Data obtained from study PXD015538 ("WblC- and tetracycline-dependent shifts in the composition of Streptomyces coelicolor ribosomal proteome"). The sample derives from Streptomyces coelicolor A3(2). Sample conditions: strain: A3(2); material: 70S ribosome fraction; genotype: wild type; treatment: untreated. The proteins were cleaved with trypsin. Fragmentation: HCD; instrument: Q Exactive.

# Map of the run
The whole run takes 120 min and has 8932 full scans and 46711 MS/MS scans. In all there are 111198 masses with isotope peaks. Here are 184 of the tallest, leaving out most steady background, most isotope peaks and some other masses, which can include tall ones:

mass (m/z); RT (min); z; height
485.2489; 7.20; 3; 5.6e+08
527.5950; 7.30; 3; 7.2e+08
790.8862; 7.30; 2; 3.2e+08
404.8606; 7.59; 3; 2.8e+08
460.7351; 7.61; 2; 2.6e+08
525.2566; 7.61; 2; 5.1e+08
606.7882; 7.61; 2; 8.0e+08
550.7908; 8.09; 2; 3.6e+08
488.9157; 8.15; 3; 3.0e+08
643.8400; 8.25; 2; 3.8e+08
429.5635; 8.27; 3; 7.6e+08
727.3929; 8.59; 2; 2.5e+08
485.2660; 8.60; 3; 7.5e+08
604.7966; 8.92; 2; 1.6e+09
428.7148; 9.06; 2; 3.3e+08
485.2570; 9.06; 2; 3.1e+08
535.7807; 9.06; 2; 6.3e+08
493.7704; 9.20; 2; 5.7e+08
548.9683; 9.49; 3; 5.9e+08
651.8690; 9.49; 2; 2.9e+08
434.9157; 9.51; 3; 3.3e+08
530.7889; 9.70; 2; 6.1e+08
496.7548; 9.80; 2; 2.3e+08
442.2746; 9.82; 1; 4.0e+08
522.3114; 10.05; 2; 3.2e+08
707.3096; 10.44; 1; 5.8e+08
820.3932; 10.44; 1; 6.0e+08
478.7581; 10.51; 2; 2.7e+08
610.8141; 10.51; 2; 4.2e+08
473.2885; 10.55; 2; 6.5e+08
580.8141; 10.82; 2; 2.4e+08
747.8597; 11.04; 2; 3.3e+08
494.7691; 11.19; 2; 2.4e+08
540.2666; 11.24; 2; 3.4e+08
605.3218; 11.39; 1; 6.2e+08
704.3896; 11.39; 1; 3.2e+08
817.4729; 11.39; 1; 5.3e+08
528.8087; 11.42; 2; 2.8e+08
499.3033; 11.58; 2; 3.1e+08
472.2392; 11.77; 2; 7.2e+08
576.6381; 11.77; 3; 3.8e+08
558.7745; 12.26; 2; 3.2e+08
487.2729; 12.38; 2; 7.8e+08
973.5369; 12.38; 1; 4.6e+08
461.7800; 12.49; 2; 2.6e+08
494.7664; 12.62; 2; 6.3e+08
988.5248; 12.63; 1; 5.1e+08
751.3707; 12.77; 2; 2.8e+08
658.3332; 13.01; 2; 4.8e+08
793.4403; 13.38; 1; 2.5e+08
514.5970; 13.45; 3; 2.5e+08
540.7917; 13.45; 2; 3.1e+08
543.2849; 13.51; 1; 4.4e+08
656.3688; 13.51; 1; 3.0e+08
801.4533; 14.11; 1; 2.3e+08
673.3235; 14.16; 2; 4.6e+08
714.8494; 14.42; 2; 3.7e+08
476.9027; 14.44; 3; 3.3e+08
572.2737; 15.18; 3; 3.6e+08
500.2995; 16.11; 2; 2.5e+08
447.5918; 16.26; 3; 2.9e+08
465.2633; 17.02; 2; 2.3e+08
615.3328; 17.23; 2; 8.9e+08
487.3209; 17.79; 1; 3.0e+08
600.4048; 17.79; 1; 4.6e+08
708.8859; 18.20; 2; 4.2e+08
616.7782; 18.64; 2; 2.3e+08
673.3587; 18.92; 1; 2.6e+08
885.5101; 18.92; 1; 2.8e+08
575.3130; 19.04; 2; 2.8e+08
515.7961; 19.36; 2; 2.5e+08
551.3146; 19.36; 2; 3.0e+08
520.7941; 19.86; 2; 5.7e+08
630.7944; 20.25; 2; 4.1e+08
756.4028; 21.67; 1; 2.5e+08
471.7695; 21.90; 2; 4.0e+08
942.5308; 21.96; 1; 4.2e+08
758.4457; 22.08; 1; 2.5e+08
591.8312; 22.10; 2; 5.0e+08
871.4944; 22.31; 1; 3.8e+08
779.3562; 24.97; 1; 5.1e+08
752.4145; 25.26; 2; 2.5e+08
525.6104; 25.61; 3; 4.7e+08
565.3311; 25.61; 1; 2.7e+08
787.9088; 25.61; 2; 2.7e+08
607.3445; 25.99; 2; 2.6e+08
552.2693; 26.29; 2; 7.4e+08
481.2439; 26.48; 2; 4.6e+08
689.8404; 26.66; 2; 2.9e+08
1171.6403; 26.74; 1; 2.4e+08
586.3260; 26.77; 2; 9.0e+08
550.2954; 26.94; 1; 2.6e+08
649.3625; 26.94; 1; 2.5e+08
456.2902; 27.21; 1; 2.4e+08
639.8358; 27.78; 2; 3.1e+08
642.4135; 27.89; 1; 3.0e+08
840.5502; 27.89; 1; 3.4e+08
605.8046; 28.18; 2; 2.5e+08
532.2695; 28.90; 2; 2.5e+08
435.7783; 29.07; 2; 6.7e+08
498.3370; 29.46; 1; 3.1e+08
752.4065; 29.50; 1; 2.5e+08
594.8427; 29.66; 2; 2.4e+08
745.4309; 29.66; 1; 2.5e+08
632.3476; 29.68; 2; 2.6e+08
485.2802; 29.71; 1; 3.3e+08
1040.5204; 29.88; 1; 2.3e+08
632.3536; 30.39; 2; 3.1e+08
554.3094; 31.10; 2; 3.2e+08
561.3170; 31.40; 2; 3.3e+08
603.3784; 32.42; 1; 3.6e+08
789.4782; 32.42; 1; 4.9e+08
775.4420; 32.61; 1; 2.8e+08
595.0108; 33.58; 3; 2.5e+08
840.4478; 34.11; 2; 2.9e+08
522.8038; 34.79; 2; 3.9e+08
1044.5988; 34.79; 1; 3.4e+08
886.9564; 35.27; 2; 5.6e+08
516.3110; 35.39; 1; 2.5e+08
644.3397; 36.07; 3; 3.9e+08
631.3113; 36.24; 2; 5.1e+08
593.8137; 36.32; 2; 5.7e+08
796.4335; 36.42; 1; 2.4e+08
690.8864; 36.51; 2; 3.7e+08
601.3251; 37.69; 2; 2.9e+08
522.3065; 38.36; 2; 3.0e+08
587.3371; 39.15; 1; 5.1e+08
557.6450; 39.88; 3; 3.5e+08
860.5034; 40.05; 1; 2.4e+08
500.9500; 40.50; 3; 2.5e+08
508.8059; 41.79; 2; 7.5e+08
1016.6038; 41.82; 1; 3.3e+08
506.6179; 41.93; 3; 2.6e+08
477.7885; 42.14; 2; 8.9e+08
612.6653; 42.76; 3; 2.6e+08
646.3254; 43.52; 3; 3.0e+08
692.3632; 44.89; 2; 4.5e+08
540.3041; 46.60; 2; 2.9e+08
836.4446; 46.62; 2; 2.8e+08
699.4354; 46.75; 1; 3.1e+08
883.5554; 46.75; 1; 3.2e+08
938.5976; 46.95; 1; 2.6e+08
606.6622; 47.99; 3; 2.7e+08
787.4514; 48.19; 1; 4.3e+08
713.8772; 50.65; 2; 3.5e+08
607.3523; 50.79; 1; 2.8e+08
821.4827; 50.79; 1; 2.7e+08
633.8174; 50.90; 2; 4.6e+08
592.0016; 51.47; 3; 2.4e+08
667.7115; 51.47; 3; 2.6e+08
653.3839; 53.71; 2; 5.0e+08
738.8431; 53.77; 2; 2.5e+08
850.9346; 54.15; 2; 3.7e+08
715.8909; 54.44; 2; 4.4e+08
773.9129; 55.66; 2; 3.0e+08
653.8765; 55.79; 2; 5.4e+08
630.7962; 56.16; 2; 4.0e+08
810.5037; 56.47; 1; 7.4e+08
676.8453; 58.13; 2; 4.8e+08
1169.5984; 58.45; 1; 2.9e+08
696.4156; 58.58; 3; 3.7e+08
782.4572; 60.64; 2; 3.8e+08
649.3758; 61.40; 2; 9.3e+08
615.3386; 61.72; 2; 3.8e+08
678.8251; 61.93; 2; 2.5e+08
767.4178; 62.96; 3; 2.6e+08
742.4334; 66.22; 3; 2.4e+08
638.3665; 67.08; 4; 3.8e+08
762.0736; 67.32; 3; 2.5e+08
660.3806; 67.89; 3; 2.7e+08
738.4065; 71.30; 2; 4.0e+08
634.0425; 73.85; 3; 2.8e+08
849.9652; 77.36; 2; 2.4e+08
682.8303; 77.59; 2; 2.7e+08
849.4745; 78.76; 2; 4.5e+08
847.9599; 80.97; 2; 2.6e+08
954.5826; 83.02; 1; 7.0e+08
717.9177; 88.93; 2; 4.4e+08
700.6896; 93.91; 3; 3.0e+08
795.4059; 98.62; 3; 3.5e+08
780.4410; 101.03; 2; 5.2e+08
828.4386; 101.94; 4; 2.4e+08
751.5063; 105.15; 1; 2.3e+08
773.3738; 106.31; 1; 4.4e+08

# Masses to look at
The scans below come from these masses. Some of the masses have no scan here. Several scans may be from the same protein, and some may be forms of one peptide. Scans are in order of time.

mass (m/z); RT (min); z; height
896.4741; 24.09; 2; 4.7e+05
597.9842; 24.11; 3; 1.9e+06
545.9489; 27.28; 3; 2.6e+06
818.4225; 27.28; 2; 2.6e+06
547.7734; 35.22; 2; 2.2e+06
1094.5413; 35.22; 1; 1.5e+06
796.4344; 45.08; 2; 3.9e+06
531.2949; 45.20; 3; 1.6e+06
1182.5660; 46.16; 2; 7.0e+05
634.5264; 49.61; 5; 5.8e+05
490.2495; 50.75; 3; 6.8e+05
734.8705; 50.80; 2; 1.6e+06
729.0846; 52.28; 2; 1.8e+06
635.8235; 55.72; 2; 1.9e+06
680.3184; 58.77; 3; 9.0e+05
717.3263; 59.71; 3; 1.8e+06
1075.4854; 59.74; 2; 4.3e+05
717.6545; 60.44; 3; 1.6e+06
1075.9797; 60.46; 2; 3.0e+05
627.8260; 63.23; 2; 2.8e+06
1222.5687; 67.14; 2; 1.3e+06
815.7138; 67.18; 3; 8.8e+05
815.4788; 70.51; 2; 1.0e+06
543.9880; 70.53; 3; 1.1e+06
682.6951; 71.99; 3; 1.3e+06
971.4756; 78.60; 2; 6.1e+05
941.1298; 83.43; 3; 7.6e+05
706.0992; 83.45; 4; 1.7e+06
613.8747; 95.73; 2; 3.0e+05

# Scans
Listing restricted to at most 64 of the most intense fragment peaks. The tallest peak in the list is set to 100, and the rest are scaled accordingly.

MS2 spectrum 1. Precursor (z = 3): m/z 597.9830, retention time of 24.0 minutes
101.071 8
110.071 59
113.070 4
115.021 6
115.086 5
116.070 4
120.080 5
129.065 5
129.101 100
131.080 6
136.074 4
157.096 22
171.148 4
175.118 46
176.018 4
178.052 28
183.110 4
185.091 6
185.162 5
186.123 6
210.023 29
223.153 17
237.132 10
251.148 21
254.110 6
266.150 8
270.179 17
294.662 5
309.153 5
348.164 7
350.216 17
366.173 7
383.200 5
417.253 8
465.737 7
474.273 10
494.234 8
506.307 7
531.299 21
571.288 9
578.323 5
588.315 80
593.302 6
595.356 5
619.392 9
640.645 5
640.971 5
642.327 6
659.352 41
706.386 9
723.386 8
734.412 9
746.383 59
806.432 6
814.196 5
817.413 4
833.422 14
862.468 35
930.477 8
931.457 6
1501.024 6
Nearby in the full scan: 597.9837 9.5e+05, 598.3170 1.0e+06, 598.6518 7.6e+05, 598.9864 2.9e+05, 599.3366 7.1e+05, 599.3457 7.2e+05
Assigned peaks:
101.071	Q immonium
110.071	H immonium
129.065	internal AG
129.101	a2
157.096	b2
175.118	y1
185.091	internal PS
186.123	internal GK
223.153	internal HL-28
237.132	internal VH
251.148	internal HL
266.150	y6(2+)
270.179	b3
294.662	y7(2+)
350.216	internal IVH
366.173	internal HLD
417.253	y4
465.737	y11(2+)
474.273	y5
494.234	internal HLDQ
506.307	b5
531.299	y6
571.288	y7-17
588.315	y7
619.392	b6
642.327	y8-17
659.352	y8
734.412	b7
746.383	y9
833.422	y10
862.468	b8
930.477	y11
Suggested sequence: GVIVHLDQPSSAGGGGGKR
Estimated confidence: confident
Could also be: none close
From: Ribonuclease E (SCO2599, Q9L1H8)

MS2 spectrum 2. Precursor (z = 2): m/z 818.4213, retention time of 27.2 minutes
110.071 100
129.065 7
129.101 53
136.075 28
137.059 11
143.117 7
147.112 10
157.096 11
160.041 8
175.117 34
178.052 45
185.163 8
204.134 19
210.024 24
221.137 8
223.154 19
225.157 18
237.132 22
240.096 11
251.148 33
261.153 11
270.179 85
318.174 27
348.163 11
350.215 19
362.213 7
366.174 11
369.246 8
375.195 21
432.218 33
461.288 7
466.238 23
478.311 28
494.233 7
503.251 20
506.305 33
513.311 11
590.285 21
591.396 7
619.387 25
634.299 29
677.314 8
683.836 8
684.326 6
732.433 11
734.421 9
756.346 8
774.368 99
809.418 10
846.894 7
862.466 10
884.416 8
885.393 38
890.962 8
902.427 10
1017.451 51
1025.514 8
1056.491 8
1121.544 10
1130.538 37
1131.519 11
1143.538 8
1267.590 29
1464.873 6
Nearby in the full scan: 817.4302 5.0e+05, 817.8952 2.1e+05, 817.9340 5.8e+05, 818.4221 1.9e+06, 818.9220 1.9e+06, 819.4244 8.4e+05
Relative to scan 1, this peptide measures about 156.10 Da lighter. Recurring here: that scan's b2, b3, b5, b6, b7 and b8. Shifted by that mass: scan 1's y4 to 261.153 (y3 here), y5 to 318.174 (y4 here), y6 to 375.195 (y5 here), y7 to 432.218 (y6 here), y8 to 503.251 (y7 here).
Assigned peaks:
110.071	H immonium
129.065	internal AG
129.101	a2
147.112	y1
157.096	b2
204.134	y2
223.154	internal HL-28
237.132	internal VH
251.148	internal HL
261.153	y3
270.179	b3
318.174	y4
350.215	internal IVH
366.174	internal HLD
369.246	b4
375.195	y5
432.218	y6
478.311	a5
494.233	internal HLDQ
503.251	y7
506.305	b5
590.285	y8
591.396	a6
619.387	b6
634.299	y14(2+)
677.314	y9
683.836	y15(2+)
734.421	b7
774.368	y10
809.418	precursor-18(2+)
862.466	b8
884.416	y11-18
885.393	y11-17
902.427	y11
1017.451	y12
1130.538	y13
1267.590	y14
Suggested sequence: GVIVHLDQPSSAGGGGGK
Estimated confidence: confident
Could also be: none close
From: Ribonuclease E (SCO2599, Q9L1H8)

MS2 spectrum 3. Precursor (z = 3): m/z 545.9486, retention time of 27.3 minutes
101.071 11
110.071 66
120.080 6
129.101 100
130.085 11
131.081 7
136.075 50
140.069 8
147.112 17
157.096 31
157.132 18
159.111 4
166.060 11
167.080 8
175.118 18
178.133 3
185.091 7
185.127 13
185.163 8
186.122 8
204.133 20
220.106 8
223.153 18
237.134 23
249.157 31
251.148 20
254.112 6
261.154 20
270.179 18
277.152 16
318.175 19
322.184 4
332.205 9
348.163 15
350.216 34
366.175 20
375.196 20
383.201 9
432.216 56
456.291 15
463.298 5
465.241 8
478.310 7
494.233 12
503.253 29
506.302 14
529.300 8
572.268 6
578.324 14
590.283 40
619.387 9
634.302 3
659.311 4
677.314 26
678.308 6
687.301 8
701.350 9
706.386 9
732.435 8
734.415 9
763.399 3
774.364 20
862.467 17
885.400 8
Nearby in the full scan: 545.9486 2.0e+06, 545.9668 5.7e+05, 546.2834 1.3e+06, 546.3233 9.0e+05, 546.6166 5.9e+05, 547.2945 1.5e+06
The same neutral mass as scan 2, in a different charge state and at about the same time. The peaks in common include that scan's y4, y5, y6, y7, y8, y9, y10 and y14(2+).
Assigned peaks:
101.071	Q immonium
110.071	H immonium
129.101	a2
130.085	y1-17
131.081	y3(2+)
147.112	y1
157.096	b2
167.080	internal PS-18
185.091	internal PS
186.122	y2-18
204.133	y2
223.153	internal HL-28
237.134	internal VH
251.148	internal HL
261.154	y3
270.179	b3
318.175	y4
350.216	internal IVH
366.175	internal HLD
375.196	y5
432.216	y6
463.298	internal IVHL
465.241	internal VHLD
478.310	a5
494.233	internal HLDQ
503.253	y7
506.302	b5
572.268	y8-18
590.283	y8
619.387	b6
634.302	y14(2+)
659.311	y9-18
677.314	y9
734.415	b7
774.364	y10
862.467	b8
885.400	y11-17
Suggested sequence: GVIVHLDQPSSAGGGGGK
Estimated confidence: confident
Could also be: none close
From: Ribonuclease E (SCO2599, Q9L1H8)

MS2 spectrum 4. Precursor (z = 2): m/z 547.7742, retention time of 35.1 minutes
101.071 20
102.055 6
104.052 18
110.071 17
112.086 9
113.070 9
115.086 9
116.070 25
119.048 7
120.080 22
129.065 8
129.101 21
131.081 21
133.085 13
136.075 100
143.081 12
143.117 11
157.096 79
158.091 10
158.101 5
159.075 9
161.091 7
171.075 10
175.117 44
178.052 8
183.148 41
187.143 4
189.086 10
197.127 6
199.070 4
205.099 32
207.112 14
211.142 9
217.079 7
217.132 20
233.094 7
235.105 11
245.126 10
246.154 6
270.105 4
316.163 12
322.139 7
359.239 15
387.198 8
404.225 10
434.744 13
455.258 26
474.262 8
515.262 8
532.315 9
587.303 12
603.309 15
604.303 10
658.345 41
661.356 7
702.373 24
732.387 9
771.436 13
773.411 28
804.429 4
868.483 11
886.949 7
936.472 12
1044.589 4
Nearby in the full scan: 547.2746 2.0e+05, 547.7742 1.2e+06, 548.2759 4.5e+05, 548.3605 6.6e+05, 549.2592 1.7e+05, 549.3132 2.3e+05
Assigned peaks:
102.055	E immonium
112.086	R-17 immonium
131.081	a2
136.075	Y immonium
158.091	y1-17
159.075	b2
175.117	y1
246.154	y2
322.139	b3
359.239	y3
474.262	y4
603.309	y5
702.373	y6
773.411	y7
936.472	y8
Suggested sequence: SAYAVEDLAR
Estimated confidence: confident
Could also be: none close
From: Lipoprotein (SCO0996, Q9EX42)

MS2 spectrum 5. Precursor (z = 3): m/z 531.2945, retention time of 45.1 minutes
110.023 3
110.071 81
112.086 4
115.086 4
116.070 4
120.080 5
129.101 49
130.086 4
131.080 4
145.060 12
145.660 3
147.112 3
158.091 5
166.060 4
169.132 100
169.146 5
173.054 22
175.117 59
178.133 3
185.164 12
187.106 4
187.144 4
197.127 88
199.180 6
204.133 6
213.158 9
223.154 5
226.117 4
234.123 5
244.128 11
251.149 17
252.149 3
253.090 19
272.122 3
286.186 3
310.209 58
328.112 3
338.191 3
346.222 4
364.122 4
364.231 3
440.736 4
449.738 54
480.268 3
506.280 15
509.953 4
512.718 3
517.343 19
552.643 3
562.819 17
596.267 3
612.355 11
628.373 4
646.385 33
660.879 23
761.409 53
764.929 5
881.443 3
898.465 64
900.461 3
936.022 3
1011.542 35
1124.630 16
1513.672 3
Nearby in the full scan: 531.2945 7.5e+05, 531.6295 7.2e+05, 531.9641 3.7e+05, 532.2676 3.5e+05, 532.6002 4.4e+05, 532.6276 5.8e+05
Assigned peaks:
110.071	H immonium
112.086	R-17 immonium
145.060	a2
158.091	y1-17
169.132	internal VP-28
173.054	b2
175.117	y1
185.164	internal VL-28
197.127	internal VP
213.158	internal VL
223.154	internal LH-28
244.128	a3
251.149	internal LH
253.090	internal HD
272.122	b3
286.186	y2-17
310.209	internal PVL
364.231	internal LLH
440.736	y7-18(2+)
449.738	y7(2+)
506.280	y8(2+)
517.343	y4
562.819	y9(2+)
612.355	y10(2+)
628.373	y5-18
646.385	y5
660.879	y11(2+)
761.409	y6
881.443	y7-17
898.465	y7
1011.542	y8
1124.630	y9
Suggested sequence: DGVPVLLHDETLKR
Estimated confidence: confident
Could also be: none close
From: GP-PDE domain-containing protein (SCO5661, O86738)

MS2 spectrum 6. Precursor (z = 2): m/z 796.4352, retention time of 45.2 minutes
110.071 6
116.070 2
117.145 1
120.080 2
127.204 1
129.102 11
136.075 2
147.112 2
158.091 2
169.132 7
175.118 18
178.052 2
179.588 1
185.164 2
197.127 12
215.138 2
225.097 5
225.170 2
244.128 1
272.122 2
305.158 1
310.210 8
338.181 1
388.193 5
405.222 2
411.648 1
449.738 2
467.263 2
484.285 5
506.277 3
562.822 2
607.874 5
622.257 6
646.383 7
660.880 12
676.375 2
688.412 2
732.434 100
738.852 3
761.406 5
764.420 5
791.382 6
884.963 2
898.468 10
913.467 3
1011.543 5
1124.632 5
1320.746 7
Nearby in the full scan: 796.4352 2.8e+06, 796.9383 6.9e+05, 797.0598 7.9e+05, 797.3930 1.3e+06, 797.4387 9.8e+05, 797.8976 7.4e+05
Same neutral mass as scan 5, at another charge and at about the same time. The peaks in common include scan 5's y6, y7, y7(2+), y8, y8(2+), y9, y9(2+) and y11(2+).
Assigned peaks:
110.071	H immonium
158.091	y1-17
175.118	y1
244.128	a3
272.122	b3
310.210	internal PVL
449.738	y7(2+)
506.277	y8(2+)
562.822	y9(2+)
646.383	y5
660.880	y11(2+)
761.406	y6
898.468	y7
1011.543	y8
1124.632	y9
1320.746	y11
Suggested sequence: DGVPVLLHDETLKR
Estimated confidence: fairly confident
Could also be: none close
From: GP-PDE domain-containing protein (SCO5661, O86738)

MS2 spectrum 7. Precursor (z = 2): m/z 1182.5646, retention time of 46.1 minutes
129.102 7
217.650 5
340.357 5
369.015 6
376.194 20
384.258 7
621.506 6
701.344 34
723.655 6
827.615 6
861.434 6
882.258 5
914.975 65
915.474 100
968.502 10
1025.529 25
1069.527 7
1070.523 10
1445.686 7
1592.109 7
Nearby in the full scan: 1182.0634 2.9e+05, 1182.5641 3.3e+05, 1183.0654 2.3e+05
Assigned peaks: nothing assigned
Suggested sequence: unassigned

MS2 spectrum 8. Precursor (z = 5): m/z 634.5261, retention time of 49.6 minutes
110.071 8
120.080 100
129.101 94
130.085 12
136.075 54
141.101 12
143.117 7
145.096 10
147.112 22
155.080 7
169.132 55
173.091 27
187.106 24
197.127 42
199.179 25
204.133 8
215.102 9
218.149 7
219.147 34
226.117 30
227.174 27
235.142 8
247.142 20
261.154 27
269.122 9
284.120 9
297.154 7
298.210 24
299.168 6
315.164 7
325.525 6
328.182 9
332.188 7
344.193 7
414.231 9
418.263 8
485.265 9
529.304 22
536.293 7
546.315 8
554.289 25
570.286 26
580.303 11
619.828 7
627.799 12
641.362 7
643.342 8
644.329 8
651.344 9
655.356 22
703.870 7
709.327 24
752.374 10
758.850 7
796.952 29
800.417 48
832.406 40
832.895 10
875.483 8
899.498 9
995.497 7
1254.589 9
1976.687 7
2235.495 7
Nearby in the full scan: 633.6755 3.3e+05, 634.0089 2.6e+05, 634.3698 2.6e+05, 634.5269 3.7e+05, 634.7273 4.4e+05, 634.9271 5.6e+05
Assigned peaks:
120.080	F immonium
129.101	y1-18
130.085	y1-17
136.075	Y immonium
147.112	y1
187.106	a2
204.133	y2
215.102	b2
261.154	y3
284.120	internal GEP
315.164	y4-17
332.188	y4
344.193	internal PVF
414.231	b4
485.265	b5
570.286	y12(2+)
580.303	y6
619.828	b13(2+)
627.799	y13(2+)
644.329	y19(3+)
651.344	y7
655.356	b14(2+)
703.870	b15(2+)
709.327	y14(2+)
752.374	y8
758.850	y15(2+)
832.406	y16(2+)
995.497	y10
1254.589	y13
Suggested sequence: VDKAATAVKGEPAAPVFVYDSGDKTAFTAGGK
Estimated confidence: confident
Could also be: none close
From: Lipoprotein (SCO0996, Q9EX42)

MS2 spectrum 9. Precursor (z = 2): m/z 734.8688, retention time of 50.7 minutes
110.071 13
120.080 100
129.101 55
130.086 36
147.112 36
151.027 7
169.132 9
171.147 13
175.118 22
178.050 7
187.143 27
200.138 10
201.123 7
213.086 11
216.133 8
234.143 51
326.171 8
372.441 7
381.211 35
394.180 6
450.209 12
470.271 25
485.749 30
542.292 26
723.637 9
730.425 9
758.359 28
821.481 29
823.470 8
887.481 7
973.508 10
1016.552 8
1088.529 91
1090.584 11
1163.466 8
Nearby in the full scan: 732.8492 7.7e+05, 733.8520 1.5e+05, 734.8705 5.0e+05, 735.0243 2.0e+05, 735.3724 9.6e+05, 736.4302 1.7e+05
Assigned peaks:
120.080	F immonium
129.101	y1-18
130.086	y1-17
147.112	y1
171.147	a2
216.133	y2-18
234.143	y2
381.211	y3
470.271	b4
730.425	b6
973.508	b8
1088.529	b9
Suggested sequence: VVRDIFNEDFSK
Estimated confidence: confident
Could also be: none close
From: Ribonuclease E (SCO2599, Q9L1H8)

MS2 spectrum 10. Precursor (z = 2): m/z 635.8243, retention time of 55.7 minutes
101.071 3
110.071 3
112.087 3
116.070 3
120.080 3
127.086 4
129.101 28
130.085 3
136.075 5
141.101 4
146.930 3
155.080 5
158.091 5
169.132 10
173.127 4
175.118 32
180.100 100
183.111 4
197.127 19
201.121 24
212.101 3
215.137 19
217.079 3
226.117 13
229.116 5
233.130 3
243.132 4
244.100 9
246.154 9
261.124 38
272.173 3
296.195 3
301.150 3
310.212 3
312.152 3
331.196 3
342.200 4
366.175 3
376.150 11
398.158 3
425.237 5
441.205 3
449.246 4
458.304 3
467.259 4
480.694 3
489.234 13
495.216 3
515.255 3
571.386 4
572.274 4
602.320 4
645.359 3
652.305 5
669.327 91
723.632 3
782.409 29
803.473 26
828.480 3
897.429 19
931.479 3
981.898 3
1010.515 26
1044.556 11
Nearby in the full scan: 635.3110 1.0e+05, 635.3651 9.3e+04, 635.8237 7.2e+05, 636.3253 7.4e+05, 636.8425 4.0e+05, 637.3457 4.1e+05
Assigned peaks:
112.087	R-17 immonium
127.086	internal PG-28
155.080	internal PG
158.091	y1-17
175.118	y1
197.127	b2-64
201.121	internal LD-28
212.101	internal PGG
229.116	internal LD
233.130	a2
261.124	b2
310.212	b3-64
342.200	internal LDL
366.175	internal PGGPG
376.150	internal M[+15.9949]LD
425.237	b4-64
441.205	y4-17
489.234	b4
495.216	internal PGGPGE
515.255	y5
572.274	y6
602.320	b5
652.305	y7-17
669.327	y7
782.409	y8
897.429	y9
1010.515	y10
Suggested sequence: LM[+15.9949]LDLPGGPGER
Estimated confidence: confident
Could also be: none close
From: GP-PDE domain-containing protein (SCO5661, O86738)

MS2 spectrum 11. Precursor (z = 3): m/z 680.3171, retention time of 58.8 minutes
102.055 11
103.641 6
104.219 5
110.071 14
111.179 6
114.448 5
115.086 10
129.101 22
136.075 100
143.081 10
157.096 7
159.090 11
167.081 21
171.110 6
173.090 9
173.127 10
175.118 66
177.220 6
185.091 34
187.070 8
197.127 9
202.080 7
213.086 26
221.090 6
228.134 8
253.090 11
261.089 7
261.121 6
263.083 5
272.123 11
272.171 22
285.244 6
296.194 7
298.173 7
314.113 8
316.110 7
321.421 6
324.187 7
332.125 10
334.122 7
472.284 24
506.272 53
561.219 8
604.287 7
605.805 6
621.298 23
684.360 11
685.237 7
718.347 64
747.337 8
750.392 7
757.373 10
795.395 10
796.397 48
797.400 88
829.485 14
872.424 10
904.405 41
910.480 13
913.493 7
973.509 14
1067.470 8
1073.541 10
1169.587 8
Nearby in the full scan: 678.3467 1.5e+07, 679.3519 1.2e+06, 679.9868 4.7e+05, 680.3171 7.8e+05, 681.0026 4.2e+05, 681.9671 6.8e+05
Assigned peaks:
102.055	E immonium
136.075	Y immonium
175.118	y1
202.080	b3
298.173	internal PSL
506.272	y4
561.219	b7
621.298	y5
718.347	y6
904.405	y8
1067.470	y9
Suggested sequence: SGGSSNAPSLLYGEPDMTVR via the M+1 peak
Estimated confidence: fairly confident
Could also be: none close
From: Ribonuclease E (SCO2599, Q9L1H8)

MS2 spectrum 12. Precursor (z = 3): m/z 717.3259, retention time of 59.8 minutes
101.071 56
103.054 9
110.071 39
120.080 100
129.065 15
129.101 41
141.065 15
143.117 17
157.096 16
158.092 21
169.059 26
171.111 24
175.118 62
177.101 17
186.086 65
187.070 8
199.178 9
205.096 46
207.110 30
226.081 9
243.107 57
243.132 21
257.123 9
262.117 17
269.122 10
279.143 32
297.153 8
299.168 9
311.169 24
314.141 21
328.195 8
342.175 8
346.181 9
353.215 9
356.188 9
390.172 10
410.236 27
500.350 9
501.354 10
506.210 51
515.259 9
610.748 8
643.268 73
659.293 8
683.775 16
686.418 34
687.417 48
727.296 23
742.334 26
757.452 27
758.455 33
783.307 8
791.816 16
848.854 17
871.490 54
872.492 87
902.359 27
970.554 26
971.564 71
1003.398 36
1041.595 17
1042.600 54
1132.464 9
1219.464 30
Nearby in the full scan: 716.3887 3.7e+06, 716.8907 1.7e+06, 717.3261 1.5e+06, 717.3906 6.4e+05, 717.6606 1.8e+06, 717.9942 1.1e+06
Assigned peaks:
101.071	Q immonium
110.071	H immonium
120.080	F immonium
129.101	a2
157.096	b2
158.092	y1-17
175.118	y1
243.107	internal GQG
299.168	internal QGL
342.175	b4
346.181	y3
356.188	internal GQGL
506.210	y4
643.268	y5
683.775	y11(2+)
727.296	y12(2+)
742.334	y6
783.307	y13-17(2+)
791.816	y13(2+)
902.359	y7
1132.464	y9
Suggested sequence: VGQGLLESFSETC[+57.0215]VHC[+57.0215]NGR
Estimated confidence: confident
Could also be: none close
From: Ribonuclease E (SCO2599, Q9L1H8)
Likely also present: FGGQAVNAGEILVR (2+, m/z 715.89): b2 205.096, b3 262.117, b4 390.172, y4 500.350, y6 686.418, y7 757.452, y8 871.490, y9 970.554, y10 1041.595

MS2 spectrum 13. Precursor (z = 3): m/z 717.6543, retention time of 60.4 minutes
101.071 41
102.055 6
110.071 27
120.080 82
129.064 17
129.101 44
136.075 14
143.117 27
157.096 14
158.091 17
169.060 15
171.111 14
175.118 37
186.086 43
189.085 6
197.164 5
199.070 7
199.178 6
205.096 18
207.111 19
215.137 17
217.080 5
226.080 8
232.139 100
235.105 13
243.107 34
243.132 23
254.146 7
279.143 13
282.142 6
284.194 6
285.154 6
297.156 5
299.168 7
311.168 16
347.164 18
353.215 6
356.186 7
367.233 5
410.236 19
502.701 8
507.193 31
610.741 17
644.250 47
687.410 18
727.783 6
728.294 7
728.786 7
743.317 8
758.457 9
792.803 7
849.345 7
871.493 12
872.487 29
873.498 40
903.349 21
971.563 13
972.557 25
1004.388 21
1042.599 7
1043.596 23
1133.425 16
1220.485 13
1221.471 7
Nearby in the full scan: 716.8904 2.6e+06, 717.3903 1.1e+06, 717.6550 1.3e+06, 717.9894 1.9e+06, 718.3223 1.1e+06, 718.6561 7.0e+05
Relative to scan 12, this peptide measures about 0.99 Da heavier. The peaks in common include that scan's b2 and y1. Moved by the same mass: scan 12's y3 to 347.164, y4 to 507.193, y5 to 644.250, y6 to 743.317, y7 to 903.349.
Assigned peaks:
101.071	Q immonium
102.055	E immonium
110.071	H immonium
120.080	F immonium
129.101	a2
143.117	internal GL-28
157.096	b2
158.091	y1-17
171.111	internal GL
175.118	y1
186.086	internal GQ
189.085	internal ES-28
199.070	internal ES-18
207.111	internal SF-28
215.137	internal LE-28
217.080	internal ES
232.139	y2
235.105	internal SF
243.107	internal GQG
243.132	internal LE
284.194	internal GLL
285.154	b3
299.168	internal QGL
347.164	y3
502.701	y8(2+)
507.193	y4
610.741	y10(2+)
644.250	y5
727.783	y12(2+)
743.317	y6
903.349	y7
1004.388	y8
1133.425	y9
Suggested sequence: VGQGLLESFSETC[+57.0215]VHC[+57.0215]N[+0.9840]GR
Estimated confidence: confident
Could also be: none close
From: Ribonuclease E (SCO2599, Q9L1H8)

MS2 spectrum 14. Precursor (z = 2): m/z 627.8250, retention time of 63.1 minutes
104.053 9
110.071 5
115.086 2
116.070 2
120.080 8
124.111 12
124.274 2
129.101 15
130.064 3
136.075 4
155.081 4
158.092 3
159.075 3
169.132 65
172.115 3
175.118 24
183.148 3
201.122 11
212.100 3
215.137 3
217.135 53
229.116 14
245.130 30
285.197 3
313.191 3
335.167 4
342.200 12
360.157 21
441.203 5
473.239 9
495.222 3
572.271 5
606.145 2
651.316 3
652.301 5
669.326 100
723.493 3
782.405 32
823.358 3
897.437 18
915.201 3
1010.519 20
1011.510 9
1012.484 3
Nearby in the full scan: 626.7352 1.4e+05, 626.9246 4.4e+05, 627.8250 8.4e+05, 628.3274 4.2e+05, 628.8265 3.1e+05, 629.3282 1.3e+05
Compared with scan 10, the neutral mass is about 16.00 Da lighter. The peaks in common include that scan's y1, y6, y7, y8, y9 and y10. Shifted by that mass: that scan's b2 to 245.130, b4 to 473.239.
Assigned peaks:
104.053	M immonium
155.081	internal PG
158.092	y1-17
175.118	y1
201.122	internal LD-28
212.100	internal PGG
217.135	a2
229.116	internal LD
245.130	b2
335.167	y7(2+)
342.200	internal LDL
360.157	internal MLD
441.203	y4-17
473.239	b4
572.271	y6
651.316	y7-18
652.301	y7-17
669.326	y7
782.405	y8
897.437	y9
1010.519	y10
Suggested sequence: LMLDLPGGPGER
Estimated confidence: confident
Could also be: none close
From: GP-PDE domain-containing protein (SCO5661, O86738)

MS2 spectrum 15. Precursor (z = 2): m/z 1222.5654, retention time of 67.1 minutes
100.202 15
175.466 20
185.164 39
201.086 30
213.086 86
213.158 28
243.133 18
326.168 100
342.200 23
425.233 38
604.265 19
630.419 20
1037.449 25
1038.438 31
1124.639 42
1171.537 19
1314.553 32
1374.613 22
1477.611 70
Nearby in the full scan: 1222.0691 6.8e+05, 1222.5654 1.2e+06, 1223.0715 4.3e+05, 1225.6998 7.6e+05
Assigned peaks:
185.164	a2
213.158	b2
326.168	internal PDL
342.200	b3
425.233	internal PDLV
604.265	y5
1037.449	y10
1314.553	y13
1477.611	y14
Suggested sequence: VLEAEPDLVYGGYGSAFAENEGR via the M+1 peak
Estimated confidence: fairly confident
Could also be: none close
From: Lipoprotein (SCO0996, Q9EX42)

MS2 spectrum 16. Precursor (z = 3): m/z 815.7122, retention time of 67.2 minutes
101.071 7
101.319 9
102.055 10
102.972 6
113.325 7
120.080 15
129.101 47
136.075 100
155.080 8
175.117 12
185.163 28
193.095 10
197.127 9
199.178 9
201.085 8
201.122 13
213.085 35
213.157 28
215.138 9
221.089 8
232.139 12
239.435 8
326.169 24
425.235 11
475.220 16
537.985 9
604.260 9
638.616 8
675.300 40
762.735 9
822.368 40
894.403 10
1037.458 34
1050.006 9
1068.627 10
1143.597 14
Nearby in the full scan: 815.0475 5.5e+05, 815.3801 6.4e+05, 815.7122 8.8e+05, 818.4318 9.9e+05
Assigned peaks:
102.055	E immonium
120.080	F immonium
136.075	Y immonium
175.117	y1
185.163	a2
193.095	internal YG-28
201.085	internal EA
213.085	internal PD
213.157	b2
221.089	internal YG
232.139	y2
326.169	internal PDL
425.235	internal PDLV
475.220	y4
604.260	y5
675.300	y6
822.368	y7
894.403	y17-17(2+)
1037.458	y10
Suggested sequence: VLEAEPDLVYGGYGSAFAENEGR via the M+2 peak
Estimated confidence: fairly confident
Could also be: none close
From: Lipoprotein (SCO0996, Q9EX42)

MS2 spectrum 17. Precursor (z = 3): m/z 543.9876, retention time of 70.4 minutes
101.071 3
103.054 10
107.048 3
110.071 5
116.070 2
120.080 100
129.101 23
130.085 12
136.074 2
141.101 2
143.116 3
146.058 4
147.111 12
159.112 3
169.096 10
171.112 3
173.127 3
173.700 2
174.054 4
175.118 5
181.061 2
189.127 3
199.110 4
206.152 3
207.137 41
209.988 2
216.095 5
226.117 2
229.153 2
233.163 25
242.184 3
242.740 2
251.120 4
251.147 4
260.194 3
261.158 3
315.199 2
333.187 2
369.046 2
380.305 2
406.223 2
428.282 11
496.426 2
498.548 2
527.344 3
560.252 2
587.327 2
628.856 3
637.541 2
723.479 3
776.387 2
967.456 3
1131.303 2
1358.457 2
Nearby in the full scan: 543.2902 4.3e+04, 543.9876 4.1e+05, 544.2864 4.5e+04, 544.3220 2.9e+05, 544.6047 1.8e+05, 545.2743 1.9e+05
Assigned peaks:
101.071	Q immonium
120.080	F immonium
129.101	y1-18
130.085	y1-17
141.101	internal PA-28
147.111	y1
169.096	internal PA
216.095	internal SQ
233.163	a2
242.184	y2-18
260.194	y2
261.158	b2
428.282	y4
628.856	y12(2+)
Suggested sequence: FLLSQSALKDVPAIK
Estimated confidence: fairly confident
Could also be: none close
From: Lipoprotein (SCO0996, Q9EX42)

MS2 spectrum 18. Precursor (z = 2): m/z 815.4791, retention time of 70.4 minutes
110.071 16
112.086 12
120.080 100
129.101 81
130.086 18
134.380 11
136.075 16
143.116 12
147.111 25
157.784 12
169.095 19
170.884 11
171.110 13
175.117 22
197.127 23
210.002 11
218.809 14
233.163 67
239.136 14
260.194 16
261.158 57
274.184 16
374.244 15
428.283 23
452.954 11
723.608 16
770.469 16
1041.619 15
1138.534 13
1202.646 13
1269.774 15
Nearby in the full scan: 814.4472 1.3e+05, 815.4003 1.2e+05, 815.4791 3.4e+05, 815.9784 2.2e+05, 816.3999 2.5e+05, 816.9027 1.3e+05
Same neutral mass as scan 17, in a different charge state and at about the same time. Recurring here: scan 17's b2, y1, y2 and y4.
Assigned peaks:
120.080	F immonium
129.101	y1-18
130.086	y1-17
147.111	y1
169.095	internal PA
197.127	internal VP
233.163	a2
260.194	y2
261.158	b2
374.244	b3
428.283	y4
770.469	y7
1041.619	y10
Suggested sequence: FLLSQSALKDVPAIK
Estimated confidence: confident
Could also be: none close
From: Lipoprotein (SCO0996, Q9EX42)

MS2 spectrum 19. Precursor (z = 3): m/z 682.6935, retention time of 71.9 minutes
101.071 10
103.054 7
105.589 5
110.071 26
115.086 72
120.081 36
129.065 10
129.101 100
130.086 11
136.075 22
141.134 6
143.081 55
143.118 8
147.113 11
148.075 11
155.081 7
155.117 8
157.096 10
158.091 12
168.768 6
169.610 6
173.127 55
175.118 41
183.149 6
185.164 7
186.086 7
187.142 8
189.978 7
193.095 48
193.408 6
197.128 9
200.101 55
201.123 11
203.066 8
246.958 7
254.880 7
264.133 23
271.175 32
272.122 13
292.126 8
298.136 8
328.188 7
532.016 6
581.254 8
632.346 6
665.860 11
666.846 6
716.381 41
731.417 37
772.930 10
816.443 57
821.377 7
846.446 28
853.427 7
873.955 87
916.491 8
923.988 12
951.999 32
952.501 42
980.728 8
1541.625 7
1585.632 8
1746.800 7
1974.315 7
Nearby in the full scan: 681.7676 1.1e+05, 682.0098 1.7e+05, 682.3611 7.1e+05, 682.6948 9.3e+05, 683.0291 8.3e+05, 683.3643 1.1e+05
Assigned peaks:
101.071	internal AG-28
115.086	a2
129.065	internal AG
129.101	internal GV-28
143.081	b2
157.096	internal GV
158.091	y1-17
173.127	internal SI-28
175.118	y1
200.101	b3
201.123	internal SI
203.066	internal DS
271.175	y2-17
272.122	internal GVD
632.346	y5
665.860	y11(2+)
716.381	y12(2+)
731.417	y6
772.930	y13(2+)
816.443	y14(2+)
846.446	y7
873.955	y15(2+)
951.999	y17(2+)
952.501	y17(2+)+i
Suggested sequence: AAGVDSITTNRIDVLC[+57.0215]ALR via the M+1 peak
Estimated confidence: confident
Could also be: none close
From: GP-PDE domain-containing protein (SCO5661, O86738)

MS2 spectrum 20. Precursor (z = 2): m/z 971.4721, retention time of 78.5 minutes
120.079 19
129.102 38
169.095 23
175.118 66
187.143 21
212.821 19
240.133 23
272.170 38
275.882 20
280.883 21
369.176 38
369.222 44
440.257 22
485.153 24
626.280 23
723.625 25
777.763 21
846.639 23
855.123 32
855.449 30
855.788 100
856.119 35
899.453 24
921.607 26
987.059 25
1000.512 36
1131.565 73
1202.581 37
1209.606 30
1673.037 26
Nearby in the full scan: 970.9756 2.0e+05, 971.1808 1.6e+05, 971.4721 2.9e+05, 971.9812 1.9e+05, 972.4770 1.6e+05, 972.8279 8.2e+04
Assigned peaks:
175.118	y1
240.133	internal PAA
272.170	y2
369.176	internal PAAE
369.222	y3
440.257	y4
626.280	b7
1000.512	y9
1131.565	y10
1202.581	y11
Suggested sequence: AADPAAEIAMTWTTAAPPR via the M+1 peak
Estimated confidence: fairly confident
Could also be: none close
From: GP-PDE domain-containing protein (SCO5661, O86738)

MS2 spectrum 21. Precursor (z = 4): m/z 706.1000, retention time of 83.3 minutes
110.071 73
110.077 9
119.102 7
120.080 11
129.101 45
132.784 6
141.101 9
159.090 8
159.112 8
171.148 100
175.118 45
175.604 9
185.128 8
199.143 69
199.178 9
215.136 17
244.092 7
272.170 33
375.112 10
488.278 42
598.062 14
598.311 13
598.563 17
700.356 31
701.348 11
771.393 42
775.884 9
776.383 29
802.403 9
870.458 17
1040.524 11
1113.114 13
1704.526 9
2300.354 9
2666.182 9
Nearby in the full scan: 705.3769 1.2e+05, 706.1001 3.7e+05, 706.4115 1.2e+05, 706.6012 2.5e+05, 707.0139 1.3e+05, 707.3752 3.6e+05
Assigned peaks:
110.071	H immonium
159.090	W immonium
171.148	a2
175.118	y1
185.128	internal LA
199.143	b2
215.136	internal TI
375.112	internal SGDD
488.278	y4
700.356	y6
771.393	y7
775.884	y14(2+)
870.458	y8
Suggested sequence: VVVSGDDAWQTIHGYVSHVAPDLAER
Estimated confidence: fairly confident
Could also be: none close
From: Ribonuclease E (SCO2599, Q9L1H8)

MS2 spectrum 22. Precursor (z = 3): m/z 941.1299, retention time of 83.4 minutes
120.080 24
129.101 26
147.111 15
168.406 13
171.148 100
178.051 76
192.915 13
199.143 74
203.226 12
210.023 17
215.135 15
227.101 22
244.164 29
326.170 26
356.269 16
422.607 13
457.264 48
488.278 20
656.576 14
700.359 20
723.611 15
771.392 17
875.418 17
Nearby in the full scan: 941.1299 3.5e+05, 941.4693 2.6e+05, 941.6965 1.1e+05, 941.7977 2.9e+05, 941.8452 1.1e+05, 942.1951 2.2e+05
Same neutral mass as scan 21, at another charge and at about the same time. The peaks in common include scan 21's b2, y4, y6 and y7.
Assigned peaks:
171.148	a2
199.143	b2
326.170	internal PDL
488.278	y4
700.359	y6
771.392	y7
Suggested sequence: VVVSGDDAWQTIHGYVSHVAPDLAER
Estimated confidence: tentative
Could also be: none close
From: Ribonuclease E (SCO2599, Q9L1H8), if the peptide is right

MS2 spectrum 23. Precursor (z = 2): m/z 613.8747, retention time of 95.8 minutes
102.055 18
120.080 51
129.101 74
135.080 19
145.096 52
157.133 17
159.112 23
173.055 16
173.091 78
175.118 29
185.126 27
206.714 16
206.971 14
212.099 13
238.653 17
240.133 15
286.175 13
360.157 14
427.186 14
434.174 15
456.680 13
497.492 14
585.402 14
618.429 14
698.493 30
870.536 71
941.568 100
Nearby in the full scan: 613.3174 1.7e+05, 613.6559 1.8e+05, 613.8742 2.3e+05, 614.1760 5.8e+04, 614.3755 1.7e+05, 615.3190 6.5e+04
Assigned peaks:
145.096	a2
157.133	internal AI-28
173.055	internal GD
173.091	b2
175.118	y1
185.126	internal AI
286.175	b3
585.402	y5
698.493	y6
870.536	y8
941.568	y9
Suggested sequence: TAIAGDLIALIR
Estimated confidence: confident
Could also be: none close
From: Hydrolase (SCO0427, Q9RL59)

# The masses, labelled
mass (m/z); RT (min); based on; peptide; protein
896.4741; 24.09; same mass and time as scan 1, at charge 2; GVIVHLDQPSSAGGGGGKR; Ribonuclease E (Q9L1H8)
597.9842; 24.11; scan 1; GVIVHLDQPSSAGGGGGKR; Ribonuclease E (Q9L1H8)
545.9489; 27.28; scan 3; GVIVHLDQPSSAGGGGGK; Ribonuclease E (Q9L1H8)
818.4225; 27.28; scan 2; GVIVHLDQPSSAGGGGGK; Ribonuclease E (Q9L1H8)
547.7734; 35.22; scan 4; SAYAVEDLAR; Lipoprotein (Q9EX42)
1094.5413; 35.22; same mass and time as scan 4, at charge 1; SAYAVEDLAR; Lipoprotein (Q9EX42)
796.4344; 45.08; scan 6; DGVPVLLHDETLKR; GP-PDE domain-containing protein (O86738)
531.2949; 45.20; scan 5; DGVPVLLHDETLKR; GP-PDE domain-containing protein (O86738)
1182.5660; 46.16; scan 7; unknown; -
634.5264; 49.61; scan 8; VDKAATAVKGEPAAPVFVYDSGDKTAFTAGGK; Lipoprotein (Q9EX42)
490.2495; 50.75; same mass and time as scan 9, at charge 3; VVRDIFNEDFSK; Ribonuclease E (Q9L1H8)
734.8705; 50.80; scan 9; VVRDIFNEDFSK; Ribonuclease E (Q9L1H8)
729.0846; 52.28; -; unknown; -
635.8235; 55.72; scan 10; LM[+15.9949]LDLPGGPGER; GP-PDE domain-containing protein (O86738)
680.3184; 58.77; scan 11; SGGSSNAPSLLYGEPDMTVR via the M+1 peak; Ribonuclease E (Q9L1H8)
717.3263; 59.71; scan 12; VGQGLLESFSETC[+57.0215]VHC[+57.0215]NGR; Ribonuclease E (Q9L1H8)
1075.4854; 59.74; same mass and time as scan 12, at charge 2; VGQGLLESFSETC[+57.0215]VHC[+57.0215]NGR; Ribonuclease E (Q9L1H8)
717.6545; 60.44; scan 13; VGQGLLESFSETC[+57.0215]VHC[+57.0215]N[+0.9840]GR; Ribonuclease E (Q9L1H8)
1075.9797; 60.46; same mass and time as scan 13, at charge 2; VGQGLLESFSETC[+57.0215]VHC[+57.0215]N[+0.9840]GR; Ribonuclease E (Q9L1H8)
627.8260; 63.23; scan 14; LMLDLPGGPGER; GP-PDE domain-containing protein (O86738)
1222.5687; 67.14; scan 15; VLEAEPDLVYGGYGSAFAENEGR via the M+1 peak; Lipoprotein (Q9EX42)
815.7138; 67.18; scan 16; VLEAEPDLVYGGYGSAFAENEGR via the M+2 peak; Lipoprotein (Q9EX42)
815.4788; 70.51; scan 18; FLLSQSALKDVPAIK; Lipoprotein (Q9EX42)
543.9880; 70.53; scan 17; FLLSQSALKDVPAIK; Lipoprotein (Q9EX42)
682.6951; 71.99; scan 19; AAGVDSITTNRIDVLC[+57.0215]ALR via the M+1 peak; GP-PDE domain-containing protein (O86738)
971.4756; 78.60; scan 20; AADPAAEIAMTWTTAAPPR via the M+1 peak; GP-PDE domain-containing protein (O86738)
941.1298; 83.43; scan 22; VVVSGDDAWQTIHGYVSHVAPDLAER (uncertain); Ribonuclease E (Q9L1H8), if the peptide is right
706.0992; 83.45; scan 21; VVVSGDDAWQTIHGYVSHVAPDLAER; Ribonuclease E (Q9L1H8)
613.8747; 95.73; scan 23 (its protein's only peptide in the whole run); TAIAGDLIALIR; Hydrolase (Q9RL59) (rests on one peptide)

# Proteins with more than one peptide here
- Scans 1, 2, 3, 9, 11, 12, 13 and 21: 6 peptides of Ribonuclease E (SCO2599, Q9L1H8). These scans cover residues 757-814 and 952-989 of its 1340 residues. Scan 22 may belong here too.
- Scans 4, 8, 15, 16, 17 and 18: 4 peptides of Lipoprotein (SCO0996, Q9EX42). These scans cover residues 132-154, 211-242, 298-312 and 330-339 of its 347 residues.
- Scans 5, 6, 10, 14, 19 and 20: 4 peptides of GP-PDE domain-containing protein (SCO5661, O86738). These scans cover residues 51-64, 103-114, 146-164 and 214-232 of its 241 residues.